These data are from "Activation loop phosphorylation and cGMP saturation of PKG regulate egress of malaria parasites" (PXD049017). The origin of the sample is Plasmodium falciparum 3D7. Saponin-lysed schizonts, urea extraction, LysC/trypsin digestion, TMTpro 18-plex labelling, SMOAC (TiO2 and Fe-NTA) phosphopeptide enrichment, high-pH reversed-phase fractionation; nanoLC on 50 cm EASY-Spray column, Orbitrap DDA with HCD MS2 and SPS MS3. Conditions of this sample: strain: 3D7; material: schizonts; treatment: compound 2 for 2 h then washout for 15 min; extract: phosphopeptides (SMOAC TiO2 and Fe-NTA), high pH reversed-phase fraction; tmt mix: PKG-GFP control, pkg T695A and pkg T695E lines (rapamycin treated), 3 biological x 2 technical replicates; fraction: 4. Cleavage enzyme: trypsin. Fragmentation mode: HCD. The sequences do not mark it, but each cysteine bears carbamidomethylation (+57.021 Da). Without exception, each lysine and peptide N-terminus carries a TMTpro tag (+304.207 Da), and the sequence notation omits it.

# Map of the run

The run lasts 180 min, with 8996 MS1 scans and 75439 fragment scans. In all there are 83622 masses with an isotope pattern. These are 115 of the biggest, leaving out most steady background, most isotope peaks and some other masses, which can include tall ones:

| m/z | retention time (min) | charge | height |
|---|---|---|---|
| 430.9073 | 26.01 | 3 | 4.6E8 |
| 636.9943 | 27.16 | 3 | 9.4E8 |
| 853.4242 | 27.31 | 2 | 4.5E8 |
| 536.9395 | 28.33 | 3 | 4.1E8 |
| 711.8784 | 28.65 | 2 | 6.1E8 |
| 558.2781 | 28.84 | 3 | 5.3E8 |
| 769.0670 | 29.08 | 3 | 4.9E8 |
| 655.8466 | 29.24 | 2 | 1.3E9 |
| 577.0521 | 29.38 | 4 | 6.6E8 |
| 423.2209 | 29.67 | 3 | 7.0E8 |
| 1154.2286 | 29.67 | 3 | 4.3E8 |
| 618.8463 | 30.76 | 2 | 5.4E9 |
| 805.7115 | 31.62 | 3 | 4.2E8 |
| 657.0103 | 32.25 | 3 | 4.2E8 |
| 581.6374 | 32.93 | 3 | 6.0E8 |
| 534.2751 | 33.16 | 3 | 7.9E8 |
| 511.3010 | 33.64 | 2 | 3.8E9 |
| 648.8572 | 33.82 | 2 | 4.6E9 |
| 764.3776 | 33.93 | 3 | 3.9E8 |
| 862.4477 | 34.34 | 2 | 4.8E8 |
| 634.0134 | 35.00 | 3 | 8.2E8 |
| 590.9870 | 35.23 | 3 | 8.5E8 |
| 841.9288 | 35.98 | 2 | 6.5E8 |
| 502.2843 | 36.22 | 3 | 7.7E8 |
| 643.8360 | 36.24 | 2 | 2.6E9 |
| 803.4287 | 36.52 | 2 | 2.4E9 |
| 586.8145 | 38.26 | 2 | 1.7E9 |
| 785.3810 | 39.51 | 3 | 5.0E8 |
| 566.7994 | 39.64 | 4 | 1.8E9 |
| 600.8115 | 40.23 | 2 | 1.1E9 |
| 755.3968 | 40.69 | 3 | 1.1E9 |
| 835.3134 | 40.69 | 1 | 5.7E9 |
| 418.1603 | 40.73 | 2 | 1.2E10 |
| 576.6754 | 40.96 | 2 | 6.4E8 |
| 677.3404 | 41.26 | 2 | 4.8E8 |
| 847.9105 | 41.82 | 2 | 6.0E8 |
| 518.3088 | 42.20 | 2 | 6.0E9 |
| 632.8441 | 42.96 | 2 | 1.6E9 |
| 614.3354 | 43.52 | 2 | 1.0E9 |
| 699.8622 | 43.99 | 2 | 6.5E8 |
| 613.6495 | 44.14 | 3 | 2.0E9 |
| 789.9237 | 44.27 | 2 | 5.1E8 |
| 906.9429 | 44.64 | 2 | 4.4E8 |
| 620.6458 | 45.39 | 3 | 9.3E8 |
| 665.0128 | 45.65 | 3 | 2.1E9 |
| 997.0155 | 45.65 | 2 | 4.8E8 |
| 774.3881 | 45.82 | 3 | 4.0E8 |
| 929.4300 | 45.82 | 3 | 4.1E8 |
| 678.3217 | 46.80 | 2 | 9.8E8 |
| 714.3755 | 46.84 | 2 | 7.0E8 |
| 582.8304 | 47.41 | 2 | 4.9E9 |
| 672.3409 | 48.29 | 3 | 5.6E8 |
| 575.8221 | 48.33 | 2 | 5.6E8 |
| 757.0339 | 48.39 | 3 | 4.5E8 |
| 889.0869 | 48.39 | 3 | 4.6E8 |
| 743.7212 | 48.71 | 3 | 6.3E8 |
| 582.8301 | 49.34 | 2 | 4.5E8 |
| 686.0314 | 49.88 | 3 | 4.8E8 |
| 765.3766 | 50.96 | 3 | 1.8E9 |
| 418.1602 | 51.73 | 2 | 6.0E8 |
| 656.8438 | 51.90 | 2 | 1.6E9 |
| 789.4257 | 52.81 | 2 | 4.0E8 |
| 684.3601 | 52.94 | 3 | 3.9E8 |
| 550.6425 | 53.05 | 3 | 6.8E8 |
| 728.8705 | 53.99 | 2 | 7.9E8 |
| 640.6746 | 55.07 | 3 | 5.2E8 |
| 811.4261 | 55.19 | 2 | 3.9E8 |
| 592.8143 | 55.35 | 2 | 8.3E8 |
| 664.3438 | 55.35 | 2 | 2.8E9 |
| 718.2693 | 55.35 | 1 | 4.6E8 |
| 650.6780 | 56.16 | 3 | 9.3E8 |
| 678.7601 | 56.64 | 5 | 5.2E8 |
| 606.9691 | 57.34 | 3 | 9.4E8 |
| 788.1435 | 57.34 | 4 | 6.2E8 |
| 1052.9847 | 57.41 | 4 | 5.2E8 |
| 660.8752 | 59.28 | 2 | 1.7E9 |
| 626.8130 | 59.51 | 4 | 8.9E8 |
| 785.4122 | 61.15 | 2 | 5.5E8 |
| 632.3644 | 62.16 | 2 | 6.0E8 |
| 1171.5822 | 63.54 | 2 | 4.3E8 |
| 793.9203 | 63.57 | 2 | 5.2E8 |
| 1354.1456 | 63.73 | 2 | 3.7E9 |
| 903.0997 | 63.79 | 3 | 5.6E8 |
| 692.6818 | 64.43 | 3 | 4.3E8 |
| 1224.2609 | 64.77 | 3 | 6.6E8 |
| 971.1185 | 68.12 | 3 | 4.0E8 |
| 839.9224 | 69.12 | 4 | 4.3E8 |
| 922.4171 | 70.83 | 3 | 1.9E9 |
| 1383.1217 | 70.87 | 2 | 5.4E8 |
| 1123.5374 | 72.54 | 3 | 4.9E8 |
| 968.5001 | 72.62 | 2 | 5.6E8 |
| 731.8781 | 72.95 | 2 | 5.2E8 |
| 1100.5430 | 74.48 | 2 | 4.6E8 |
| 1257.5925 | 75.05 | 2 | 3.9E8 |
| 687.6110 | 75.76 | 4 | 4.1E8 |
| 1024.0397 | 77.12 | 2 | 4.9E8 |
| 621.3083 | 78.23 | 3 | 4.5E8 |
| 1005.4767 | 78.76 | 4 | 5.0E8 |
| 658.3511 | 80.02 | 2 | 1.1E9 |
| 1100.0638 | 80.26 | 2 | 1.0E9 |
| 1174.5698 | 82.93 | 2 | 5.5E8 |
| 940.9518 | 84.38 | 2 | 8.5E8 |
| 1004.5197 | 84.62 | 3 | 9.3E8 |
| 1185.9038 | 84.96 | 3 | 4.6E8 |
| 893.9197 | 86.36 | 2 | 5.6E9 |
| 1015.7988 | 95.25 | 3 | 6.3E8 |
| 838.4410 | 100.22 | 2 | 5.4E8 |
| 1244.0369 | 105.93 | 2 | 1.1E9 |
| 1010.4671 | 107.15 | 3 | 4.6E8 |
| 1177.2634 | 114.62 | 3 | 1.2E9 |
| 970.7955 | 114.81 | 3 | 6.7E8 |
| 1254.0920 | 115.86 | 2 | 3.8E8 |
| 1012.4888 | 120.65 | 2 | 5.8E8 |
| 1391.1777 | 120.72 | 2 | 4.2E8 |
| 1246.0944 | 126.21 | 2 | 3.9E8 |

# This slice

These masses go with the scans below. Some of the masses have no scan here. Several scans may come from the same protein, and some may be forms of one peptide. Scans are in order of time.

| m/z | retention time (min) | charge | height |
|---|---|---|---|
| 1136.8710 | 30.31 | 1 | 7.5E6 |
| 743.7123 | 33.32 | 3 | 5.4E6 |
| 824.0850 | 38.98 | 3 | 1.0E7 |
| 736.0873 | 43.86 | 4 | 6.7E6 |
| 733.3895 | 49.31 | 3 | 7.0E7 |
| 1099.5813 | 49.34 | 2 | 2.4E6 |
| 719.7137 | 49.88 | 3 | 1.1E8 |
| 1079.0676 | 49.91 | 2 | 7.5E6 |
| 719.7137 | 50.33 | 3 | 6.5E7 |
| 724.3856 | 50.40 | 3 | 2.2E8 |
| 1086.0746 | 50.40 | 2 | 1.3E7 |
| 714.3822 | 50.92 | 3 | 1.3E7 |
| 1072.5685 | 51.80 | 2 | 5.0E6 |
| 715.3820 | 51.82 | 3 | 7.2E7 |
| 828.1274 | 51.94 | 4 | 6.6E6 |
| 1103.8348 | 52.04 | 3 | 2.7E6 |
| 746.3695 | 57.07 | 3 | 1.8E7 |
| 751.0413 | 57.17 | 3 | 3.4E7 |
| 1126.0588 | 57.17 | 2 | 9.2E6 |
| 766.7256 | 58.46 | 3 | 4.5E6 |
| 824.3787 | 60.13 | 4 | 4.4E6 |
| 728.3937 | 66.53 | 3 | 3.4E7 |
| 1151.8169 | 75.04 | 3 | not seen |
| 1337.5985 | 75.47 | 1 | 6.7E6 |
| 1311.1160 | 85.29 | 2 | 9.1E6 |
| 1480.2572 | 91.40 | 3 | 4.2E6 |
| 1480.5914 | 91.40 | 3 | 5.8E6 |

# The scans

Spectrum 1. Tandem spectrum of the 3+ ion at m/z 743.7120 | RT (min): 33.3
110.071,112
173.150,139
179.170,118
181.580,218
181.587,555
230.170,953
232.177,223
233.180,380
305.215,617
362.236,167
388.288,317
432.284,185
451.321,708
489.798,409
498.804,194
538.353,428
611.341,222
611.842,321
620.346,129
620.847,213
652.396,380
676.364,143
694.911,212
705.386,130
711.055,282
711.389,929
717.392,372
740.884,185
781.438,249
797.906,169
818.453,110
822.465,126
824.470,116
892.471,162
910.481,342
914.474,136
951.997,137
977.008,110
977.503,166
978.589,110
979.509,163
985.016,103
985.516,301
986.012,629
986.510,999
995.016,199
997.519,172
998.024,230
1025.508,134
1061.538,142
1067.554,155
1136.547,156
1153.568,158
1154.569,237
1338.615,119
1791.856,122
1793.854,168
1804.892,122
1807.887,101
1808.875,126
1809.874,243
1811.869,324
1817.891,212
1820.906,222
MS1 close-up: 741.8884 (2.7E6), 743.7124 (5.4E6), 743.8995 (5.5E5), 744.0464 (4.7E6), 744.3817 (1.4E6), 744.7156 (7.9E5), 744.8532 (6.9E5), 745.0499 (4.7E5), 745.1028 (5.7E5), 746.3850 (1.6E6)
Peak labels: 451.321 (y1); 538.353 (y2); 652.396 (y3); 781.438 (y4); 910.481 (y5); 1025.508 (y6); 1153.568 (y7); 362.236 (b1); 892.471 (y5-H2O); 1136.547 (y7-NH3); 432.284 (b3-H3PO4++); 978.589 (b4-H3PO4); 489.798 (b4-H3PO4++); 611.341 (b6-H3PO4++); 711.055 (p-H3PO4+++); 305.215 (whole tag); 611.842 (b6-H3PO4++ 13C)
Putative peptide: GKS[+79.9663]DQDEENSK
Assignment confidence: high
Runners-up: -

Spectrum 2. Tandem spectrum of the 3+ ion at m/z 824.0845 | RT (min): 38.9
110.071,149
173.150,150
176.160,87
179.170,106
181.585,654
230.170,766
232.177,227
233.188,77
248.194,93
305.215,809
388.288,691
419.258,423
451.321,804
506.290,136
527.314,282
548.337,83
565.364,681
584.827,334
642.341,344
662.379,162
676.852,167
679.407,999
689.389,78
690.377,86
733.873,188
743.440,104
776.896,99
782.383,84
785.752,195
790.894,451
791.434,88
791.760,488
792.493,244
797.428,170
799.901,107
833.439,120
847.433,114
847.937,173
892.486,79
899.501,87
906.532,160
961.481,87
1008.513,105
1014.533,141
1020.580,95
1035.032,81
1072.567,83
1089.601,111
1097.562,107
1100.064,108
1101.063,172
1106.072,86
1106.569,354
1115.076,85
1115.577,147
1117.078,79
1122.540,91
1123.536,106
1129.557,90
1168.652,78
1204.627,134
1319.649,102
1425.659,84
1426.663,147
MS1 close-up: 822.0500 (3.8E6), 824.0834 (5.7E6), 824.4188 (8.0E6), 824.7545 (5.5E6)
Peak labels: 451.321 (y1); 565.364 (y2); 679.407 (y3); 792.493 (y4); 906.532 (y5); 1020.580 (y6); 419.258 (b1); 506.290 (b2); 527.314 (b4++); 1168.652 (b5); 584.827 (b5++); 642.341 (b6++); 548.337 (y2-NH3); 662.379 (y3-NH3); 1089.601 (y7-H3PO4); 1204.627 (y8-H3PO4); 1319.649 (y9-H3PO4); 676.852 (b7-H3PO4++); 733.873 (b8-H3PO4++); 790.894 (b9-H3PO4++); 847.433 (b10-H3PO4++); 961.481 (b12-H3PO4++); 791.434 (p-H3PO4+++); 305.215 (whole tag); 847.937 (b10-H3PO4++ 13C)
Putative peptide: NSKDDDS[+79.9663]NNINNK
Assignment confidence: high
Runners-up: -

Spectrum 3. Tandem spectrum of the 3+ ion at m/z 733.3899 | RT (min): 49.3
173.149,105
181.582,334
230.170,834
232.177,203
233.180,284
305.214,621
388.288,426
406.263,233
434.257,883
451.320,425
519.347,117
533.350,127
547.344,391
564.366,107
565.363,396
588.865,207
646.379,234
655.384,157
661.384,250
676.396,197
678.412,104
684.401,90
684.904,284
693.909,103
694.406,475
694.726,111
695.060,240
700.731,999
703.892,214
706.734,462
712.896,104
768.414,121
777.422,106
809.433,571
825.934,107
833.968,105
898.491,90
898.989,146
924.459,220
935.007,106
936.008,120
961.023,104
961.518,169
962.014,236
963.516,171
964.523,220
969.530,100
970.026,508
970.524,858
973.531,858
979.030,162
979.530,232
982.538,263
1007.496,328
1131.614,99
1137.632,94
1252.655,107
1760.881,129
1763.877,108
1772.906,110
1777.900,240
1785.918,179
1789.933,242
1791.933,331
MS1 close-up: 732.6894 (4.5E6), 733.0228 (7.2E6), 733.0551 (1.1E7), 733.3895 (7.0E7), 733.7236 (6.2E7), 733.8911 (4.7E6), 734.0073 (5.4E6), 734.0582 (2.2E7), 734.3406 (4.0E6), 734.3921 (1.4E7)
Peak labels: 451.320 (y1); 565.363 (y2); 694.406 (y3); 809.433 (y4); 924.459 (y5); 434.257 (b1); 547.344 (b2); 661.384 (b3); 676.396 (y3-H2O); 1007.496 (y6-H3PO4); 777.422 (y8-H3PO4++); 833.968 (y9-H3PO4++); 588.865 (b5-H3PO4++); 646.379 (b6-H3PO4++); 703.892 (b7-H3PO4++); 768.414 (b8-H3PO4++); 406.263 (a1); 519.347 (a2); 700.731 (p-H3PO4+++); 305.214 (whole tag)
Putative peptide: EINKT[+79.9663]DDENK
Assignment confidence: high
Runners-up: -

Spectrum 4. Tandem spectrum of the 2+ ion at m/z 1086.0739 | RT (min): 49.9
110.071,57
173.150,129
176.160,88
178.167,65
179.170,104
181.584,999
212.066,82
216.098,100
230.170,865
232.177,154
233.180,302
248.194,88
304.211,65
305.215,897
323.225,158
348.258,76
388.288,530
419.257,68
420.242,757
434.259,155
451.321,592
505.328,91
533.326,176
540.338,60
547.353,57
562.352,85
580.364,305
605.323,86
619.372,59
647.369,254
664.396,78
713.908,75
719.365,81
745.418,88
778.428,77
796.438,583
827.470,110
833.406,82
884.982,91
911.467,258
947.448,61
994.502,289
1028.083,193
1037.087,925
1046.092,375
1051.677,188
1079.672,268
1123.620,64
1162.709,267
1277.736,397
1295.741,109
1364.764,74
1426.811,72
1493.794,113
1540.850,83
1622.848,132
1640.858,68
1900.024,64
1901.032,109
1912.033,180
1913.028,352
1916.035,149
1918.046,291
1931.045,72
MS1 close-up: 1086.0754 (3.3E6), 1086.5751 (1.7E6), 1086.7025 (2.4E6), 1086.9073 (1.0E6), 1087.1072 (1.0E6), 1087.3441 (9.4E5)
Peak labels: 451.321 (y1); 580.364 (y2); 796.438 (y4); 911.467 (y5); 420.242 (b1); 533.326 (b2); 647.369 (b3); 1079.672 (b4); 562.352 (y2-H2O); 778.428 (y4-H2O); 994.502 (y6-H3PO4); 1426.811 (y7-H3PO4); 713.908 (y7-H3PO4++); 1540.850 (y8-H3PO4); 827.470 (y9-H3PO4++); 1162.709 (b5-H3PO4); 1277.736 (b6-H3PO4); 1364.764 (b7-H3PO4); 1622.848 (b9-H3PO4); 505.328 (a2); 619.372 (a3); 1051.677 (a4); 1037.087 (p-H3PO4++); 547.353 (int(NK)); 305.215 (whole tag)
Putative peptide: DINKT[+79.9663]DSEEK
Assignment confidence: high
Runners-up: -

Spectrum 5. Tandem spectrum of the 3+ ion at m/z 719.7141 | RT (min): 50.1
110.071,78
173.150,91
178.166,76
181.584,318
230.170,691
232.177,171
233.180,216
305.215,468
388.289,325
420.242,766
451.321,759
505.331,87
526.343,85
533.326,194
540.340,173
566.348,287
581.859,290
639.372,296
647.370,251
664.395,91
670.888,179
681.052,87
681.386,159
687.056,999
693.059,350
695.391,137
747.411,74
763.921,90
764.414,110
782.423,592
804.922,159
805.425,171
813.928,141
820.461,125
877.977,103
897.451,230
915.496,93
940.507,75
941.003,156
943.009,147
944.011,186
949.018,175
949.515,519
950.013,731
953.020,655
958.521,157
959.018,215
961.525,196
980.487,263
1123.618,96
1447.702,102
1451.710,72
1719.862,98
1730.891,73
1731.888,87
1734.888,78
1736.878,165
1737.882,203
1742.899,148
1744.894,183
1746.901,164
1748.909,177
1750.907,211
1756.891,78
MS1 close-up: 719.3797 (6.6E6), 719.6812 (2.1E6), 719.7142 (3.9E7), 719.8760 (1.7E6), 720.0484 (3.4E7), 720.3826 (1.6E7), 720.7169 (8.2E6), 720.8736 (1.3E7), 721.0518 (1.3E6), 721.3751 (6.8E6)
Peak labels: 451.321 (y1); 566.348 (y2); 695.391 (y3); 782.423 (y4); 897.451 (y5); 1737.882 (y9); 420.242 (b1); 533.326 (b2); 647.370 (b3); 540.340 (b4++); 764.414 (y4-H2O); 980.487 (y6-H3PO4); 763.921 (y8-H3PO4++); 820.461 (y9-H3PO4++); 581.859 (b5-H3PO4++); 639.372 (b6-H3PO4++); 747.411 (b8-H3PO4++); 804.922 (b9-H3PO4++); 505.331 (a2); 687.056 (p-H3PO4+++); 305.215 (whole tag); 805.425 (b9-H3PO4++ 13C)
Putative peptide: DINKT[+79.9663]DSEDK
Assignment confidence: high
Runners-up: -

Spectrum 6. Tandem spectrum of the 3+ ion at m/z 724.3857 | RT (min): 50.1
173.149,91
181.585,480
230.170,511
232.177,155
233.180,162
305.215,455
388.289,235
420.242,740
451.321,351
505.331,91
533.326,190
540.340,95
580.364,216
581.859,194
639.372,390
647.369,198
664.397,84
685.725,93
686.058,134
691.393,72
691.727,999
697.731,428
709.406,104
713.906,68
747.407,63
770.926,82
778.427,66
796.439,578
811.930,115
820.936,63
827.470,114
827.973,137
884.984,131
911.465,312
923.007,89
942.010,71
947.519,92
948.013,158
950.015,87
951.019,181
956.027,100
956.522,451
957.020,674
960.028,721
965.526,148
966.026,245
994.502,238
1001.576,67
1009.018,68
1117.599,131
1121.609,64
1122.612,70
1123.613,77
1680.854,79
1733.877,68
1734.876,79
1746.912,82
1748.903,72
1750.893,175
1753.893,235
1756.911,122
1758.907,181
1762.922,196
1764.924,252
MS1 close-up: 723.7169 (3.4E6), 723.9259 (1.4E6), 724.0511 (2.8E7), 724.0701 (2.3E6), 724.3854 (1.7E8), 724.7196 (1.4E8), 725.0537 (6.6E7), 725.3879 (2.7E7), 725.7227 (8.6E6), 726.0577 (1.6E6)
Same neutral mass as scan 4, in a different charge state and at about the same time. The peaks in common include scan 4's b1, b2, b3, y1, y2, y4 and y5.
Peak labels: 451.321 (y1); 580.364 (y2); 709.406 (y3); 796.439 (y4); 911.465 (y5); 420.242 (b1); 533.326 (b2); 647.369 (b3); 540.340 (b4++); 691.393 (y3-H2O); 778.427 (y4-H2O); 994.502 (y6-H3PO4); 713.906 (y7-H3PO4++); 770.926 (y8-H3PO4++); 1734.876 (y9-NH3); 827.470 (y9-H3PO4++); 581.859 (b5-H3PO4++); 639.372 (b6-H3PO4++); 747.407 (b8-H3PO4++); 811.930 (b9-H3PO4++); 505.331 (a2); 691.727 (p-H3PO4+++); 305.215 (whole tag); 827.973 (y9-H3PO4++ 13C)
Putative peptide: DINKT[+79.9663]DSEEK
Assignment confidence: high
Runners-up: -

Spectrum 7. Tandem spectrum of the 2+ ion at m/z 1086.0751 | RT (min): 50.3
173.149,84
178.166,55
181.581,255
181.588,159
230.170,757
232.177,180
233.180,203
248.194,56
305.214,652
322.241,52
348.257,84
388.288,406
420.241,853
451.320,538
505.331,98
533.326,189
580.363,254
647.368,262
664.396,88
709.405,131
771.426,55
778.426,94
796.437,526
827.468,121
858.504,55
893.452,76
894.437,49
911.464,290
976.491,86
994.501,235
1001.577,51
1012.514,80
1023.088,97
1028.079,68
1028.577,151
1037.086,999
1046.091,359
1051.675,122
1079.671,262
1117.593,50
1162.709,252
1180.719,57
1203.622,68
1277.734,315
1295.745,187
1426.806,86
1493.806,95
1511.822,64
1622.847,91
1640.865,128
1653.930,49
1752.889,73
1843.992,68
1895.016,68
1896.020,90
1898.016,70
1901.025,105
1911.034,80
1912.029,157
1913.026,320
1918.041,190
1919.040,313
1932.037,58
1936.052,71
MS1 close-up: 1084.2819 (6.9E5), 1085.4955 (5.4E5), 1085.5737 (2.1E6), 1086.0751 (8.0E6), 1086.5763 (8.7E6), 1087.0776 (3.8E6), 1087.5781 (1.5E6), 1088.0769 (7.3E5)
Same neutral mass as scan 6, at another charge and at about the same time. A modification may sit on another residue here, which would move the fragments between the two sites. Recurring here: scan 6's b1, b2, b3, y1, y2 and y3.
Peak labels: 451.320 (y1); 580.363 (y2); 709.405 (y3); 420.241 (b1); 533.326 (b2); 647.368 (b3); 1079.671 (b4); 1180.719 (b5); 1295.745 (b6); 778.426 (y4-H3PO4); 893.452 (y5-H3PO4); 994.501 (y6-H3PO4); 1426.806 (y7-H3PO4); 1653.930 (y9-H3PO4); 827.468 (y9-H3PO4++); 1162.709 (b5-H2O); 1277.734 (b6-H2O); 1493.806 (b8-H3PO4); 1622.847 (b9-H3PO4); 505.331 (a2); 1051.675 (a4); 1037.086 (p-H3PO4++); 305.214 (whole tag)
Putative peptide: DINKTDS[+79.9663]EEK
Assignment confidence: low
Runners-up: DINKT[+79.9663]DSEEK, low

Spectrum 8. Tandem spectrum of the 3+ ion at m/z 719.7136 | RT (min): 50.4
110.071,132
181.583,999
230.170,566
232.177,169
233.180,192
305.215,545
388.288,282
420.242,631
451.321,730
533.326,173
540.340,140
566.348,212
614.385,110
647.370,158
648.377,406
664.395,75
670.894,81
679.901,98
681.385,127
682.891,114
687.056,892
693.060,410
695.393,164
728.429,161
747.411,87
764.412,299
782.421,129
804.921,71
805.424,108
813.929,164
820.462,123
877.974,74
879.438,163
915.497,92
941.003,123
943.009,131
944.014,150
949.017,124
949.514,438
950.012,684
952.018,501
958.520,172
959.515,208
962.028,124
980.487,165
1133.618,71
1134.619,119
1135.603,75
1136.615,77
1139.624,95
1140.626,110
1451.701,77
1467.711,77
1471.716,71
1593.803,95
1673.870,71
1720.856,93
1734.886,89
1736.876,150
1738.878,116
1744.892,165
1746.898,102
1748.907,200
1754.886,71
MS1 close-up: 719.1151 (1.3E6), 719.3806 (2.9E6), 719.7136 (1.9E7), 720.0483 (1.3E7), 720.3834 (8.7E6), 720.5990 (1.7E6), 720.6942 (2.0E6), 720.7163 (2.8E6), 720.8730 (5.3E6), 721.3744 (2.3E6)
The same precursor as scan 5 and at about the same time. A modification may sit on another residue here, which would move the fragments between the two sites. Recurring here: that scan's b1, b2, b3, b4++, y1, y2 and y3.
Peak labels: 451.321 (y1); 566.348 (y2); 695.393 (y3); 420.242 (b1); 533.326 (b2); 647.370 (b3); 540.340 (b4++); 648.377 (b6++); 764.412 (y4-H3PO4); 879.438 (y5-H3PO4); 980.487 (y6-H3PO4); 1720.856 (y9-NH3); 820.462 (y9-H3PO4++); 682.891 (b7-H3PO4++); 747.411 (b8-H3PO4++); 804.921 (b9-H3PO4++); 687.056 (p-H3PO4+++); 305.215 (whole tag); 805.424 (b9-H3PO4++ 13C)
Putative peptide: DINKTDS[+79.9663]EDK
Assignment confidence: fairly high
Runners-up: -

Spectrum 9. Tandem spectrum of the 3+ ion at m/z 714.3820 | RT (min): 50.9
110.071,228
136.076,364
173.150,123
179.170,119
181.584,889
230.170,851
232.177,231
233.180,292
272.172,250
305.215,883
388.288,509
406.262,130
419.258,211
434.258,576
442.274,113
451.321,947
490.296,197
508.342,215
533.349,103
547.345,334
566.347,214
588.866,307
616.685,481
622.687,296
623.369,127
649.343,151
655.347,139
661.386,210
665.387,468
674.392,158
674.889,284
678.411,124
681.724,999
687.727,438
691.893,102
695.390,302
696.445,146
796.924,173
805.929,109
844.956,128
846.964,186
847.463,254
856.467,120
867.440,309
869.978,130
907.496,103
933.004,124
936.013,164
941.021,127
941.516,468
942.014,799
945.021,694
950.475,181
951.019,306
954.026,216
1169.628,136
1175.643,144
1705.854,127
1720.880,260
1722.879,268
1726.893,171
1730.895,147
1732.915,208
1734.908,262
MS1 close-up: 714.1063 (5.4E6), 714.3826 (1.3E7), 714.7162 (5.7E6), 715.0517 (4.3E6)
Peak labels: 451.321 (y1); 566.347 (y2); 695.390 (y3); 867.440 (y5); 434.258 (b1); 547.345 (b2); 661.386 (b3); 950.475 (y6-H3PO4); 691.893 (y7-H3PO4++); 588.866 (b5-H3PO4++); 674.889 (b7-H3PO4++); 796.924 (b9-H3PO4++); 406.262 (a1); 681.724 (p-H3PO4+++); 305.215 (whole tag)
Putative peptide: EINKT[+79.9663]GDEDK
Assignment confidence: high
Runners-up: -

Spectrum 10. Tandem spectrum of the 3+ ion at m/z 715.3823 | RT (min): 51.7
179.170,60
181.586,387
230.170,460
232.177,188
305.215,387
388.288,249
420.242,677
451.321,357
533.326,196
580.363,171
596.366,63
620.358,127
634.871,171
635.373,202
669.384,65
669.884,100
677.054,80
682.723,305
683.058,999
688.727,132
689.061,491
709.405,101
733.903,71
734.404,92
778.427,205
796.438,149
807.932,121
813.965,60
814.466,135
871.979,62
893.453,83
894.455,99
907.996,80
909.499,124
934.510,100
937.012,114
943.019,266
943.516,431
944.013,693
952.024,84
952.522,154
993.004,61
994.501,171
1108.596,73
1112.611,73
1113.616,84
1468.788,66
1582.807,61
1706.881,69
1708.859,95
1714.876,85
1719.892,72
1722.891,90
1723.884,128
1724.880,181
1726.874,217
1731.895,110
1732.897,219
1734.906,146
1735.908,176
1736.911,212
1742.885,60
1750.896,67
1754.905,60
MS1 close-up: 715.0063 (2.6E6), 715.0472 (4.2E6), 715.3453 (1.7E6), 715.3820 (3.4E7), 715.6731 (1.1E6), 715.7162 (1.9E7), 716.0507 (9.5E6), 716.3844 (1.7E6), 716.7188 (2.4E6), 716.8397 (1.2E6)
Peak labels: 451.321 (y1); 580.363 (y2); 709.405 (y3); 420.242 (b1); 533.326 (b2); 620.358 (b3); 634.871 (b6++); 778.427 (y4-H3PO4); 893.453 (y5-H3PO4); 994.501 (y6-H3PO4); 1706.881 (y9-H2O); 813.965 (y9-H3PO4++); 669.384 (b7-H3PO4++); 733.903 (b8-H3PO4++); 682.723 (p-H3PO4+++); 305.215 (whole tag); 635.373 (b6++ 13C); 669.884 (b7-H3PO4++ 13C); 734.404 (b8-H3PO4++ 13C)
Putative peptide: DISKTDS[+79.9663]EEK
Assignment confidence: fairly high
Runners-up: DISKT[+79.9663]DSEEK, very low

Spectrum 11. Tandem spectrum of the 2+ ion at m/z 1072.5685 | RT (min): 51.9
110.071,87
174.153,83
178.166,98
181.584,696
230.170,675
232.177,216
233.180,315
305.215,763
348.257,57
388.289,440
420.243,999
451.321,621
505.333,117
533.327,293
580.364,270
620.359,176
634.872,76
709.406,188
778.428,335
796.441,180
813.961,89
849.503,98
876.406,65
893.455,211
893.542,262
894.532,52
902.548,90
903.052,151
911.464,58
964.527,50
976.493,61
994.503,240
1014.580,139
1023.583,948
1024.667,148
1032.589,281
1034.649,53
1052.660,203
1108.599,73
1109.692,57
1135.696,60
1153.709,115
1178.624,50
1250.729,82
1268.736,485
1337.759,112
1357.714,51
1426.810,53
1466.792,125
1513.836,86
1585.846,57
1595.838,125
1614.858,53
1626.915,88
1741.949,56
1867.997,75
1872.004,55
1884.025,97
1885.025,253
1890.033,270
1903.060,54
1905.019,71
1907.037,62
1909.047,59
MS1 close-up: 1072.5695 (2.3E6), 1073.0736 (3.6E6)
The same neutral mass as scan 10, in a different charge state and at about the same time. The peaks in common include that scan's b1, b2, b3, b6++, y1, y2 and y3.
Peak labels: 451.321 (y1); 580.364 (y2); 709.406 (y3); 876.406 (y4); 420.243 (b1); 533.327 (b2); 620.359 (b3); 1052.660 (b4); 1153.709 (b5); 1268.736 (b6); 634.872 (b6++); 778.428 (y4-H3PO4); 893.455 (y5-H3PO4); 994.503 (y6-H3PO4); 1426.810 (y7-H3PO4); 1513.836 (y8-H3PO4); 1626.915 (y9-H3PO4); 813.961 (y9-H3PO4++); 1034.649 (b4-H2O); 1135.696 (b5-H2O); 1250.729 (b6-H2O); 1337.759 (b7-H3PO4); 1466.792 (b8-H3PO4); 1595.838 (b9-H3PO4); 505.333 (a2); 1024.667 (a4); 1023.583 (p-H3PO4++); 305.215 (whole tag)
Putative peptide: DISKTDS[+79.9663]EEK
Assignment confidence: high
Runners-up: -

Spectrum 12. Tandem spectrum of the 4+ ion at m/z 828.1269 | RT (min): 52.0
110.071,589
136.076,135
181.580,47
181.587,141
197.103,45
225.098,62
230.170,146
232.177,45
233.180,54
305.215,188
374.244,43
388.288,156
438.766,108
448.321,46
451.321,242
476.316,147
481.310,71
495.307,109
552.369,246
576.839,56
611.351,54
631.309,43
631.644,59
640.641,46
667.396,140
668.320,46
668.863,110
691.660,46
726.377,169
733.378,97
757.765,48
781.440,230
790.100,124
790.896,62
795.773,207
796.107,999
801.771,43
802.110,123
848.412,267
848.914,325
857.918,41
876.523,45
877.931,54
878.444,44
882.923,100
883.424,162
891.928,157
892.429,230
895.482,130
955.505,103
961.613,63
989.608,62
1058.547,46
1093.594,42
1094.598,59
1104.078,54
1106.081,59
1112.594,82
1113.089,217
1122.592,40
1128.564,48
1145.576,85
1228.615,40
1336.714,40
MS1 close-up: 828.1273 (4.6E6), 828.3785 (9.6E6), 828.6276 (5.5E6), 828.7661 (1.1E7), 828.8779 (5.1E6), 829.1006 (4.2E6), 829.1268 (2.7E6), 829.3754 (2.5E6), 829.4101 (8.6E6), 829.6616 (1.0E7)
Peak labels: 451.321 (y1); 552.369 (y2); 667.396 (y3); 781.440 (y4); 895.482 (y5); 1058.547 (y6); 1145.576 (y7); 876.523 (b5); 438.766 (b5++); 989.608 (b6); 495.307 (b6++); 576.839 (b7++); 1228.615 (y8-CH4SO); 611.351 (b8-H3PO4++); 1336.714 (b9-H3PO4); 668.863 (b9-H3PO4++); 726.377 (b10-H3PO4++); 790.896 (b11-H3PO4++); 848.412 (b12-H3PO4++); 891.928 (b13-H3PO4++); 961.613 (a6); 197.103 (int(SH-CO)); 225.098 (int(SH)); 110.071 (imm H); 136.076 (imm Y); 305.215 (whole tag); 848.914 (b12-H3PO4++ 13C); 892.429 (b13-H3PO4++ 13C)
Putative peptide: RQSVTIYS[+79.9663]DDEDSHM[+15.9949]SYNNDTK
Assignment confidence: high
Runners-up: -

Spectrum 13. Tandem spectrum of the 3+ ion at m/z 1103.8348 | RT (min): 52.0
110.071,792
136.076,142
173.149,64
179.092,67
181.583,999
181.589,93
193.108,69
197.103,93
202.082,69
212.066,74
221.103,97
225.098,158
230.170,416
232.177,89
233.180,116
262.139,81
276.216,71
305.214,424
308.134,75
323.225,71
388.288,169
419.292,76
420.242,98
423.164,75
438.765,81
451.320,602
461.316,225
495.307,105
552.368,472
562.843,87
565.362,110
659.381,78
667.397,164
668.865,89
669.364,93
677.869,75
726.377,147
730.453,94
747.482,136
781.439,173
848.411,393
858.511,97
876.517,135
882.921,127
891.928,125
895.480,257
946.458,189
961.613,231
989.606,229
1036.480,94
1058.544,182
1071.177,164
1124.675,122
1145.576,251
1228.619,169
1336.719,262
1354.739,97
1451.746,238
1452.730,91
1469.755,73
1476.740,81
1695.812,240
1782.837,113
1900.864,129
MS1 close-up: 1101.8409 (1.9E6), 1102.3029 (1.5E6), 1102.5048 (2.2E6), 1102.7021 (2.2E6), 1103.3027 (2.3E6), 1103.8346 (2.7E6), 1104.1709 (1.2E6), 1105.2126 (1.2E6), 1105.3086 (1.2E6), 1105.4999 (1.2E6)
The same neutral mass as scan 12, at another charge and at about the same time. Recurring here: scan 12's b6++, y1, y2, y3, y4, y5, y6 and y7.
Peak labels: 451.320 (y1); 552.368 (y2); 667.397 (y3); 781.439 (y4); 895.480 (y5); 1058.544 (y6); 1145.576 (y7); 461.316 (b1); 876.517 (b5); 438.765 (b5++); 989.606 (b6); 495.307 (b6++); 1228.619 (y8-CH4SO); 659.381 (b3-NH3); 858.511 (b5-H2O); 1336.719 (b9-H3PO4); 668.865 (b9-H3PO4++); 1451.746 (b10-H3PO4); 726.377 (b10-H3PO4++); 1695.812 (b12-H3PO4); 848.411 (b12-H3PO4++); 1782.837 (b13-H3PO4); 891.928 (b13-H3PO4++); 961.613 (a6); 1071.177 (p-H3PO4+++); 197.103 (int(SH-CO)); 225.098 (int(SH)); 110.071 (imm H); 136.076 (imm Y); 305.214 (whole tag); 669.364 (b9-H3PO4++ 13C)
Putative peptide: RQSVTIYS[+79.9663]DDEDSHM[+15.9949]SYNNDTK
Assignment confidence: fairly high
Runners-up: RQSVTIYSDDEDS[+79.9663]HM[+15.9949]SYNNDTK, very low

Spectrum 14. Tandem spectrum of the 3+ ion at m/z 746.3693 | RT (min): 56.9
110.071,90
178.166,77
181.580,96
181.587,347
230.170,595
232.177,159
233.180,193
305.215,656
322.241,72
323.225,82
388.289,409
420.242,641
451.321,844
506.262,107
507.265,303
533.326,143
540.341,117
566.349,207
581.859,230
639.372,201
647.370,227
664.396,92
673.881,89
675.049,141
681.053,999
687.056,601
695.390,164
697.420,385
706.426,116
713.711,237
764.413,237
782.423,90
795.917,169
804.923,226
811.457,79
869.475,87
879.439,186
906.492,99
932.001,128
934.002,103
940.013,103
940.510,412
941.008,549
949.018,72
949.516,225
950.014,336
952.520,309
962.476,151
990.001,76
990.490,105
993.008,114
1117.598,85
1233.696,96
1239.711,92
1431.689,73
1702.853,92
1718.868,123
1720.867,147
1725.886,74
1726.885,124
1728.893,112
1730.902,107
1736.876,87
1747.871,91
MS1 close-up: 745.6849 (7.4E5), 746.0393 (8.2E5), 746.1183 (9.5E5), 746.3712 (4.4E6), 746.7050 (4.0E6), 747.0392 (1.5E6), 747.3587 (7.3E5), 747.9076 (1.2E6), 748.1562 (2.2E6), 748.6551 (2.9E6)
Compared with scan 5, the neutral mass is about 79.97 Da heavier. Shared peaks include scan 5's b1, b2, b3, b4++, y1, y2 and y3.
Peak labels: 451.321 (y1); 566.349 (y2); 695.390 (y3); 420.242 (b1); 533.326 (b2); 647.370 (b3); 540.341 (b4++); 764.413 (y4-H3PO4); 879.439 (y5-H3PO4); 581.859 (b5-H3PO4++); 639.372 (b6-H3PO4++); 713.711 (p-H3PO4+++); 305.215 (whole tag)
Putative peptide: DINKT[+79.9663]DS[+79.9663]EDK
Assignment confidence: high
Runners-up: -

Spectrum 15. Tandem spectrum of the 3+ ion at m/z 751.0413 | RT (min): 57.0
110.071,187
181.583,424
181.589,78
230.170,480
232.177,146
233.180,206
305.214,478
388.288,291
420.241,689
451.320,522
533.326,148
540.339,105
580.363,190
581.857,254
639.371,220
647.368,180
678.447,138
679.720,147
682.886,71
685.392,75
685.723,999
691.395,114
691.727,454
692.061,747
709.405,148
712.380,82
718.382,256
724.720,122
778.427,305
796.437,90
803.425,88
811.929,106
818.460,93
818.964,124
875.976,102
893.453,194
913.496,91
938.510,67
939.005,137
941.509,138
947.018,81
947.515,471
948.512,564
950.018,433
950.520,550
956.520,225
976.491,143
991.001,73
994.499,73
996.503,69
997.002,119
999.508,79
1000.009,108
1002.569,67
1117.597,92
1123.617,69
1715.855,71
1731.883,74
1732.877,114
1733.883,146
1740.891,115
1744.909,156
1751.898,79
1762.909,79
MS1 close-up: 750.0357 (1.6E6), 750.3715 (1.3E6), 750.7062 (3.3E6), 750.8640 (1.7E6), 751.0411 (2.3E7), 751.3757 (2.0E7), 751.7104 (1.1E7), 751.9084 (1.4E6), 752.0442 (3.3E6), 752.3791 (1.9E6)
Compared with scan 6, this peptide measures about 79.97 Da heavier. The peaks in common include that scan's b1, b2, b3, b4++, y1, y2 and y3.
Peak labels: 451.320 (y1); 580.363 (y2); 709.405 (y3); 420.241 (b1); 533.326 (b2); 647.368 (b3); 540.339 (b4++); 691.395 (y3-H2O); 778.427 (y4-H3PO4); 893.453 (y5-H3PO4); 1733.883 (y9-H3PO4); 581.857 (b5-H3PO4++); 639.371 (b6-H3PO4++); 718.382 (p-H3PO4+++); 305.214 (whole tag)
Putative peptide: DINKT[+79.9663]DS[+79.9663]EEK
Assignment confidence: high
Runners-up: -

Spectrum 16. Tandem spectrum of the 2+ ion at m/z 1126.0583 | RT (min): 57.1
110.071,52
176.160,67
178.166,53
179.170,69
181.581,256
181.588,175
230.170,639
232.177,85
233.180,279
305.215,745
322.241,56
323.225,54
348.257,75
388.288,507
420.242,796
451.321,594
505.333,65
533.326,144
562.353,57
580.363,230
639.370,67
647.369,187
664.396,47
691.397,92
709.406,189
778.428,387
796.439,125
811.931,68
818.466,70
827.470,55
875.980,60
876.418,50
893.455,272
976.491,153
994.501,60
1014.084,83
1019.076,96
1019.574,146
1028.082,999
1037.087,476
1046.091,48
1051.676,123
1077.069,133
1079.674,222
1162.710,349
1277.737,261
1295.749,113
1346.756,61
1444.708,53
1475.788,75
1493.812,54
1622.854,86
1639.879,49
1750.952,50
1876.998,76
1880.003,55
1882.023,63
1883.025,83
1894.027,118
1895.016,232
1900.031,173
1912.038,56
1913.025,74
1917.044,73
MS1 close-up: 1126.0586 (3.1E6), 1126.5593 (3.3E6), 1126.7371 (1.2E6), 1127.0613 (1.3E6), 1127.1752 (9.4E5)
The same neutral mass as scan 15, in a different charge state and at about the same time. The peaks in common include that scan's b1, b2, b3, y1, y2 and y3.
Peak labels: 451.321 (y1); 580.363 (y2); 709.406 (y3); 420.242 (b1); 533.326 (b2); 647.369 (b3); 1079.674 (b4); 562.353 (y2-H2O); 691.397 (y3-H2O); 778.428 (y4-H3PO4); 893.455 (y5-H3PO4); 1162.710 (b5-H3PO4); 1277.737 (b6-H3PO4); 639.370 (b6-H3PO4++); 505.333 (a2); 1051.676 (a4); 1077.069 (p-H3PO4++); 305.215 (whole tag)
Putative peptide: DINKT[+79.9663]DS[+79.9663]EEK
Assignment confidence: high
Runners-up: -

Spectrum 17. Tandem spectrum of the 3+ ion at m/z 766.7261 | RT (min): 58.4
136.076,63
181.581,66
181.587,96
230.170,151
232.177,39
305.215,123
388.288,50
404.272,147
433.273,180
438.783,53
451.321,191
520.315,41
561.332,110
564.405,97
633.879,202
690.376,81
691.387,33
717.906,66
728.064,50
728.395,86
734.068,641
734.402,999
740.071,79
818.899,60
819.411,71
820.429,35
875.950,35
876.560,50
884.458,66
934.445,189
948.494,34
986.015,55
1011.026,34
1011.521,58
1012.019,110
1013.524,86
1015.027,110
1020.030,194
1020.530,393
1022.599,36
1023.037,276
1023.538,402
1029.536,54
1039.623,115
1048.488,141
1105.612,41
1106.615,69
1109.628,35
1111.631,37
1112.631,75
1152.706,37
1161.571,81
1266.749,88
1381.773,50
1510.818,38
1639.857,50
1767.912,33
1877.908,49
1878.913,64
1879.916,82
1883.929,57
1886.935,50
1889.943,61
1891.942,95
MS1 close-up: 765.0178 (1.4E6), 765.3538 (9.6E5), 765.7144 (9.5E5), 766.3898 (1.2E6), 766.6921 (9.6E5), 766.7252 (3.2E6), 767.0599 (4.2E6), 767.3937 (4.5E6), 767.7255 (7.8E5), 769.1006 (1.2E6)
Peak labels: 451.321 (y1); 564.405 (y2); 404.272 (y4++); 433.273 (b1); 561.332 (b2); 690.376 (b3); 819.411 (b4); 934.445 (b5); 1048.488 (b6); 1161.571 (b7); 876.560 (y5-H3PO4); 438.783 (y5-H3PO4++); 1039.623 (y6-H3PO4); 520.315 (y6-H3PO4++); 1152.706 (y7-H3PO4); 1266.749 (y8-H3PO4); 633.879 (y8-H3PO4++); 1381.773 (y9-H3PO4); 691.387 (y9-H3PO4++); 1510.818 (y10-H3PO4); 1639.857 (y11-H3PO4); 820.429 (y11-H3PO4++); 1767.912 (y12-H3PO4); 884.458 (y12-H3PO4++); 818.899 (b11-H3PO4++); 734.068 (p-H3PO4+++); 136.076 (imm Y); 305.215 (whole tag); 734.402 (p-H3PO4+++ 13C)
Putative peptide: QQEEDNLYS[+79.9663]SRIK
Assignment confidence: medium
Runners-up: QQEEDNLYSS[+79.9663]RIK, very low

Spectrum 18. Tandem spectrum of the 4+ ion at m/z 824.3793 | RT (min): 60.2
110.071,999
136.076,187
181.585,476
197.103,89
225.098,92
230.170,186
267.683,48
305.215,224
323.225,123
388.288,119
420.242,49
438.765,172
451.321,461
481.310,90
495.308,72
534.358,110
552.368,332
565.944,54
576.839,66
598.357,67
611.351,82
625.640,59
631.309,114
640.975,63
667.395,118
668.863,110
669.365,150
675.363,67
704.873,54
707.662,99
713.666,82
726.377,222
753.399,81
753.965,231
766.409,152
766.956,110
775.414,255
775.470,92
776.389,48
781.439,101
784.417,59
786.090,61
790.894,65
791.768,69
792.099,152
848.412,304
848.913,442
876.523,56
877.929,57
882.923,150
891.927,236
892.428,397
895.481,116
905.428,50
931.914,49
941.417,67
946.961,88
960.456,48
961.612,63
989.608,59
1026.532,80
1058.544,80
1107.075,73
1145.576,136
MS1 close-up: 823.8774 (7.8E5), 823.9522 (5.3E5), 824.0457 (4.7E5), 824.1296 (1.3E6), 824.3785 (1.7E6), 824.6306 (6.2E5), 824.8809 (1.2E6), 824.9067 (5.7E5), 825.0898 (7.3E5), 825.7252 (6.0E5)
Peak labels: 451.321 (y1); 552.368 (y2); 667.395 (y3); 781.439 (y4); 895.481 (y5); 1058.544 (y6); 1145.576 (y7); 775.470 (b4); 876.523 (b5); 438.765 (b5++); 989.608 (b6); 495.308 (b6++); 576.839 (b7++); 534.358 (y2-H2O); 267.683 (y2-H2O++); 611.351 (b8-H3PO4++); 668.863 (b9-H3PO4++); 726.377 (b10-H3PO4++); 790.894 (b11-H3PO4++); 848.412 (b12-H3PO4++); 891.927 (b13-H3PO4++); 931.914 (b13-H2O++); 960.456 (b14-H3PO4++); 961.612 (a6); 197.103 (int(SH-CO)); 225.098 (int(SH)); 110.071 (imm H); 136.076 (imm Y); 305.215 (whole tag); 669.365 (b9-H3PO4++ 13C); 848.913 (b12-H3PO4++ 13C); 892.428 (b13-H3PO4++ 13C)
Putative peptide: RQSVTIYS[+79.9663]DDEDSHMSYNNDTK isolated at M+1
Assignment confidence: high
Runners-up: -

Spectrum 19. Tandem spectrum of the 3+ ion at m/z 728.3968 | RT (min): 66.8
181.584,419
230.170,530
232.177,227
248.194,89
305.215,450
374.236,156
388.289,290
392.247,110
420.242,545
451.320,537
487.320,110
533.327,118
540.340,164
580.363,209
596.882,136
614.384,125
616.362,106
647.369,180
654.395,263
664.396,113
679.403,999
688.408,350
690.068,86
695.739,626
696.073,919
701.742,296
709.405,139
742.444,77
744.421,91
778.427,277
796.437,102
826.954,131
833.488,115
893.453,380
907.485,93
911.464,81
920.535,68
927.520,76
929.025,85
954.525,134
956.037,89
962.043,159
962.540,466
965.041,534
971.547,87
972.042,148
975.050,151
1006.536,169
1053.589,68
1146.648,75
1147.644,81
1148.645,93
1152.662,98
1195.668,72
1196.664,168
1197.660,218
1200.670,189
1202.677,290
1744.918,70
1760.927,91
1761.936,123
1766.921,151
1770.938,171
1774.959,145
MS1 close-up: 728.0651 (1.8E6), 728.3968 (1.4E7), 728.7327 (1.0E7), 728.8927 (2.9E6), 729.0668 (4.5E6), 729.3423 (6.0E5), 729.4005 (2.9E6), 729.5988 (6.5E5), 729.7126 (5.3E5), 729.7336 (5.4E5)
Peak labels: 451.320 (y1); 580.363 (y2); 709.405 (y3); 420.242 (b1); 533.327 (b2); 647.369 (b3); 540.340 (b4++); 596.882 (b5++); 654.395 (b6++); 778.427 (y4-H3PO4); 893.453 (y5-H3PO4); 1006.536 (y6-H3PO4); 833.488 (y9-H3PO4++); 392.247 (a1); 695.739 (p-H3PO4+++); 305.215 (whole tag); 696.073 (p-H3PO4+++ 13C)
Putative peptide: DINKIDS[+79.9663]EEK
Assignment confidence: high
Runners-up: -

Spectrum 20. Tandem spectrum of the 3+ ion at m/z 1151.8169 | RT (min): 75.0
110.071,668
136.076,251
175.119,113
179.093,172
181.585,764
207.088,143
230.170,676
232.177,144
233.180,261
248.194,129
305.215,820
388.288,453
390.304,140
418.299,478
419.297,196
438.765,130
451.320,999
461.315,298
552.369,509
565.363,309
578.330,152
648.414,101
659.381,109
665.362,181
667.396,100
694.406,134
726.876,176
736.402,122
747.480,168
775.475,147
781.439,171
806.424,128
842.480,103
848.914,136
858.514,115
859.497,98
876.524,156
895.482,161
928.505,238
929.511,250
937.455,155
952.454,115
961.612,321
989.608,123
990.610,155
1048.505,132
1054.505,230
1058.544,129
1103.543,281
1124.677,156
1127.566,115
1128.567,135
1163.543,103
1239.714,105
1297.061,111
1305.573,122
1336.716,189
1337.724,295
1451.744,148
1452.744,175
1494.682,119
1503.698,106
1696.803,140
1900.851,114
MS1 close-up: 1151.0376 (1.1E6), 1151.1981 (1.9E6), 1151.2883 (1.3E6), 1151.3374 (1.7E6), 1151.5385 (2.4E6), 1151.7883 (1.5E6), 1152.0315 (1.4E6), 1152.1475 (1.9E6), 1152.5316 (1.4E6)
Against scan 13, this peptide measures about 143.95 Da heavier. Recurring here: that scan's b5++, b6, y1, y2, y3, y4, y5 and y6.
Peak labels: 451.320 (y1); 552.369 (y2); 667.396 (y3); 781.439 (y4); 895.482 (y5); 1058.544 (y6); 461.315 (b1); 775.475 (b4); 876.524 (b5); 438.765 (b5++); 989.608 (b6); 1127.566 (y7-H3PO4); 659.381 (b3-NH3); 858.514 (b5-H2O); 859.497 (b5-NH3); 1336.716 (b9-H3PO4); 1451.744 (b10-H3PO4); 648.414 (a3); 747.480 (a4); 961.612 (a6); 110.071 (imm H); 136.076 (imm Y); 305.215 (whole tag); 1128.567 (y7-H3PO4 13C); 1337.724 (b9-H3PO4 13C); 1452.744 (b10-H3PO4 13C)
Putative peptide: RQSVTIYS[+79.9663]DDEDS[+79.9663]HMS[+79.9663]YNNDTK
Assignment confidence: high
Runners-up: -

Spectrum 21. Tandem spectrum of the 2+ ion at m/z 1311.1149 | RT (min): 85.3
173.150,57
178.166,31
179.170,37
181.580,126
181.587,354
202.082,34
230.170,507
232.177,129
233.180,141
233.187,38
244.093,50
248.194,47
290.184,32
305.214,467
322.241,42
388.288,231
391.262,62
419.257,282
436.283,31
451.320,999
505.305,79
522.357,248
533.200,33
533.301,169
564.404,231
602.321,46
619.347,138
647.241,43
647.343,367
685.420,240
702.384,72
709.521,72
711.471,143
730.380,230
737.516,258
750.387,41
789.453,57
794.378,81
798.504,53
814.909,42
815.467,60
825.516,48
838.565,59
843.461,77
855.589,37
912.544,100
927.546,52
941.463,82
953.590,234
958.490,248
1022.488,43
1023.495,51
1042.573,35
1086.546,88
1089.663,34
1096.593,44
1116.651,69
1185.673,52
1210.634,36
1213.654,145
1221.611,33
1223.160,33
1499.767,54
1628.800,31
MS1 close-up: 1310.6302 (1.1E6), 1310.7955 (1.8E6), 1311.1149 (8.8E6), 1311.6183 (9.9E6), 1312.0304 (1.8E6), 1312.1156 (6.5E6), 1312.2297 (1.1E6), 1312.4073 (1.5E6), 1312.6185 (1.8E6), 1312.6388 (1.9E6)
Peak labels: 451.320 (y1); 564.404 (y2); 711.471 (y3); 825.516 (y4); 912.544 (y5); 419.257 (b1); 533.301 (b2); 647.343 (b3); 794.378 (b4); 1022.488 (b6); 1096.593 (y7-H3PO4); 1210.634 (y8-H3PO4); 730.380 (b4-CH4SO); 843.461 (b5-CH4SO); 958.490 (b6-CH4SO); 1086.546 (b7-CH4SO); 391.262 (a1); 505.305 (a2); 619.347 (a3); 305.214 (whole tag); 1023.495 (b6 13C)
Putative peptide: NNNM[+15.9949]IDQYNS[+79.9663]DSNFIK
Assignment confidence: fairly high
Runners-up: -

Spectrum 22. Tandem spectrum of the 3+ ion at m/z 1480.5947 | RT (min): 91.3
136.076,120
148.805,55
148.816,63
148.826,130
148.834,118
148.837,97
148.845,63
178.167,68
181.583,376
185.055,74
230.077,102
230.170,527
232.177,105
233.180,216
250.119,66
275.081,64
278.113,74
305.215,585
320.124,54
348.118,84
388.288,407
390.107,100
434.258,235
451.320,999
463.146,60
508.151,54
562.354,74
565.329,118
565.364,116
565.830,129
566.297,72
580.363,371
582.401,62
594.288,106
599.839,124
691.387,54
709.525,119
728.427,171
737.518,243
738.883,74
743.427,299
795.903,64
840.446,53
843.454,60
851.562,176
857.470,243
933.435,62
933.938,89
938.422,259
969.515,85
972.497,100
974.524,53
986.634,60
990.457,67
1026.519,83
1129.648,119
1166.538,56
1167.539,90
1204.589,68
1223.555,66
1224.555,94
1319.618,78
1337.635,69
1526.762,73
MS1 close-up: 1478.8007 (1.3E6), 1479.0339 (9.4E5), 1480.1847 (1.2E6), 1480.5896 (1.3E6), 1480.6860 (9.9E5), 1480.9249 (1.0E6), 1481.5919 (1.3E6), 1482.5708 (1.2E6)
Peak labels: 451.320 (y1); 580.363 (y2); 743.427 (y3); 857.470 (y4); 972.497 (y5); 737.518 (b1); 851.562 (b2); 1129.648 (b4); 565.329 (b4++); 562.354 (y2-H2O); 840.446 (y4-NH3); 1204.589 (y7-H3PO4); 1319.618 (y8-H3PO4); 599.839 (b5-H3PO4++); 738.883 (b7-H3PO4++); 795.903 (b8-H3PO4++); 933.435 (b10-H3PO4++); 990.457 (b11-H3PO4++); 709.525 (a1); 986.634 (a3); 390.107 (int(DNC)); 136.076 (imm Y); 305.215 (whole tag); 565.830 (b4++ 13C); 933.938 (b10-H3PO4++ 13C)
Putative peptide: KNYDS[+79.9663]YDNCDNYDNCDNYDS[+79.9663]YDNYEK isolated at M+1
Assignment confidence: medium
Runners-up: KNYDS[+79.9663]YDNCDNYDNCDNY[+79.9663]DSYDNYEK isolated at M+1, very low; KNYDS[+79.9663]YDNCDNY[+79.9663]DNCDNYDSYDNYEK isolated at M+1, very low

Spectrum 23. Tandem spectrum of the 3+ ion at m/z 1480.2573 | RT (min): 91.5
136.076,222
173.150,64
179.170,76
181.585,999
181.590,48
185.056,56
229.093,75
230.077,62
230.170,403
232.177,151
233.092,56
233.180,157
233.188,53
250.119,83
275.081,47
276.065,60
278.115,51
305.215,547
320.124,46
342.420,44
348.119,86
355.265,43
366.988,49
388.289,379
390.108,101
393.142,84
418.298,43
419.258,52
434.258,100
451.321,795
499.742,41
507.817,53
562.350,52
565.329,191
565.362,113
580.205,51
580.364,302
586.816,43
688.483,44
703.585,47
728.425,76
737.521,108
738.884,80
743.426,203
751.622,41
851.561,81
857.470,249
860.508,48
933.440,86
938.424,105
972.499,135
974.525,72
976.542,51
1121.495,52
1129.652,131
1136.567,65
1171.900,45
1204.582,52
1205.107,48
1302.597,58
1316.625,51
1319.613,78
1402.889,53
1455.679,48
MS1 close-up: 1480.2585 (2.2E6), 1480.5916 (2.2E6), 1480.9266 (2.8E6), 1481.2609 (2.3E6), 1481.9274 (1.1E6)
Peak labels: 451.321 (y1); 580.364 (y2); 743.426 (y3); 857.470 (y4); 972.499 (y5); 737.521 (b1); 851.561 (b2); 507.817 (b3++); 1129.652 (b4); 565.329 (b4++); 562.350 (y2-H2O); 1204.582 (y7-H3PO4); 1319.613 (y8-H3PO4); 738.884 (b7-H3PO4++); 933.440 (b10-H3PO4++); 390.108 (int(DNC)); 393.142 (int(NYD)); 136.076 (imm Y); 305.215 (whole tag)
Putative peptide: KNYDS[+79.9663]YDNCDNYDNCDNYDS[+79.9663]YDNYEK
Assignment confidence: fairly high
Runners-up: -

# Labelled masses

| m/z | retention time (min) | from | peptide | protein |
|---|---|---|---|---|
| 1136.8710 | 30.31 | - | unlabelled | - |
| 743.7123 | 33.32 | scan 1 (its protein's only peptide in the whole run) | GKS[+79.9663]DQDEENSK | C2H2-type domain-containing protein (C0H487) (rests on one peptide) |
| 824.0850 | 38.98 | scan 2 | NSKDDDS[+79.9663]NNINNK | FPL domain-containing protein (A0A143ZX45) |
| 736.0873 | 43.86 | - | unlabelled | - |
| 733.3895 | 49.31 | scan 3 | EINKT[+79.9663]DDENK | FPL domain-containing protein (A0A143ZX45) |
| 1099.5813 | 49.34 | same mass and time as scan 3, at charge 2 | EINKT[+79.9663]DDENK | FPL domain-containing protein (A0A143ZX45) |
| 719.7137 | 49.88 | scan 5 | DINKT[+79.9663]DSEDK | FPL domain-containing protein (A0A143ZX45) |
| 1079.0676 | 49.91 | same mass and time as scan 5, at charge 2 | DINKT[+79.9663]DSEDK | FPL domain-containing protein (A0A143ZX45) |
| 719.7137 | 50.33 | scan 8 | DINKTDS[+79.9663]EDK | FPL domain-containing protein (A0A143ZX45) |
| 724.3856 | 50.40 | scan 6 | DINKT[+79.9663]DSEEK | FPL domain-containing protein (A0A143ZX45) |
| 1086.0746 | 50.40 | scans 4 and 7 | DINKT[+79.9663]DSEEK | FPL domain-containing protein (A0A143ZX45) |
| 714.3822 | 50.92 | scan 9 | EINKT[+79.9663]GDEDK | FPL domain-containing protein (A0A143ZX45) |
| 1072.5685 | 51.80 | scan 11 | DISKTDS[+79.9663]EEK | FPL domain-containing protein (A0A143ZX45) |
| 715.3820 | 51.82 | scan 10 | DISKTDS[+79.9663]EEK (site uncertain) | FPL domain-containing protein (A0A143ZX45) |
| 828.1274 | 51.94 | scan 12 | RQSVTIYS[+79.9663]DDEDSHM[+15.9949]SYNNDTK | Uncharacterized protein (C0H536) |
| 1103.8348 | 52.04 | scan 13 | RQSVTIYS[+79.9663]DDEDSHM[+15.9949]SYNNDTK (site uncertain) | Uncharacterized protein (C0H536) |
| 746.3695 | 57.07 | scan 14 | DINKT[+79.9663]DS[+79.9663]EDK | FPL domain-containing protein (A0A143ZX45) |
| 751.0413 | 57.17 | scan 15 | DINKT[+79.9663]DS[+79.9663]EEK | FPL domain-containing protein (A0A143ZX45) |
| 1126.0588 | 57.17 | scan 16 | DINKT[+79.9663]DS[+79.9663]EEK | FPL domain-containing protein (A0A143ZX45) |
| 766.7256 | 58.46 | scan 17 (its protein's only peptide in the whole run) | QQEEDNLYS[+79.9663]SRIK (site uncertain) | Eukaryotic translation initiation factor 3 subunit D (Q8IJW4) (rests on one peptide) |
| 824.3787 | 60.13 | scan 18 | RQSVTIYS[+79.9663]DDEDSHMSYNNDTK isolated at M+1 | Uncharacterized protein (C0H536) |
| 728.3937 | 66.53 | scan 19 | DINKIDS[+79.9663]EEK | FPL domain-containing protein (A0A143ZX45) |
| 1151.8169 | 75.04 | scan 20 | RQSVTIYS[+79.9663]DDEDS[+79.9663]HMS[+79.9663]YNNDTK | Uncharacterized protein (C0H536) |
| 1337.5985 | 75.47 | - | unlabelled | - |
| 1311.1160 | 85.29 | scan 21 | NNNM[+15.9949]IDQYNS[+79.9663]DSNFIK | FPL domain-containing protein (A0A143ZX45) |
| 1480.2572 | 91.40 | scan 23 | KNYDS[+79.9663]YDNCDNYDNCDNYDS[+79.9663]YDNYEK | Uncharacterized protein (C0H536) |
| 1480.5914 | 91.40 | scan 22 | KNYDS[+79.9663]YDNCDNYDNCDNYDS[+79.9663]YDNYEK isolated at M+1 (site uncertain) | Uncharacterized protein (C0H536) |

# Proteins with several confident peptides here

- Scans 2, 3, 4, 5, 6, 7, 8, 9, 10, 11, 14, 15, 16, 19 and 21: 8 peptides of FPL domain-containing protein (PF3D7_0619000.2, A0A143ZX45). These scans cover residues 495-507, 663-678, 995-1004, 1025-1034, 1055-1084 and 1095-1104 of its 1797 residues.
- Scans 12, 13, 18, 20, 22 and 23: 2 peptides of Uncharacterized protein (PF3D7_0914100, C0H536). These scans cover residues 972-997 and 1117-1138 of its 1166 residues.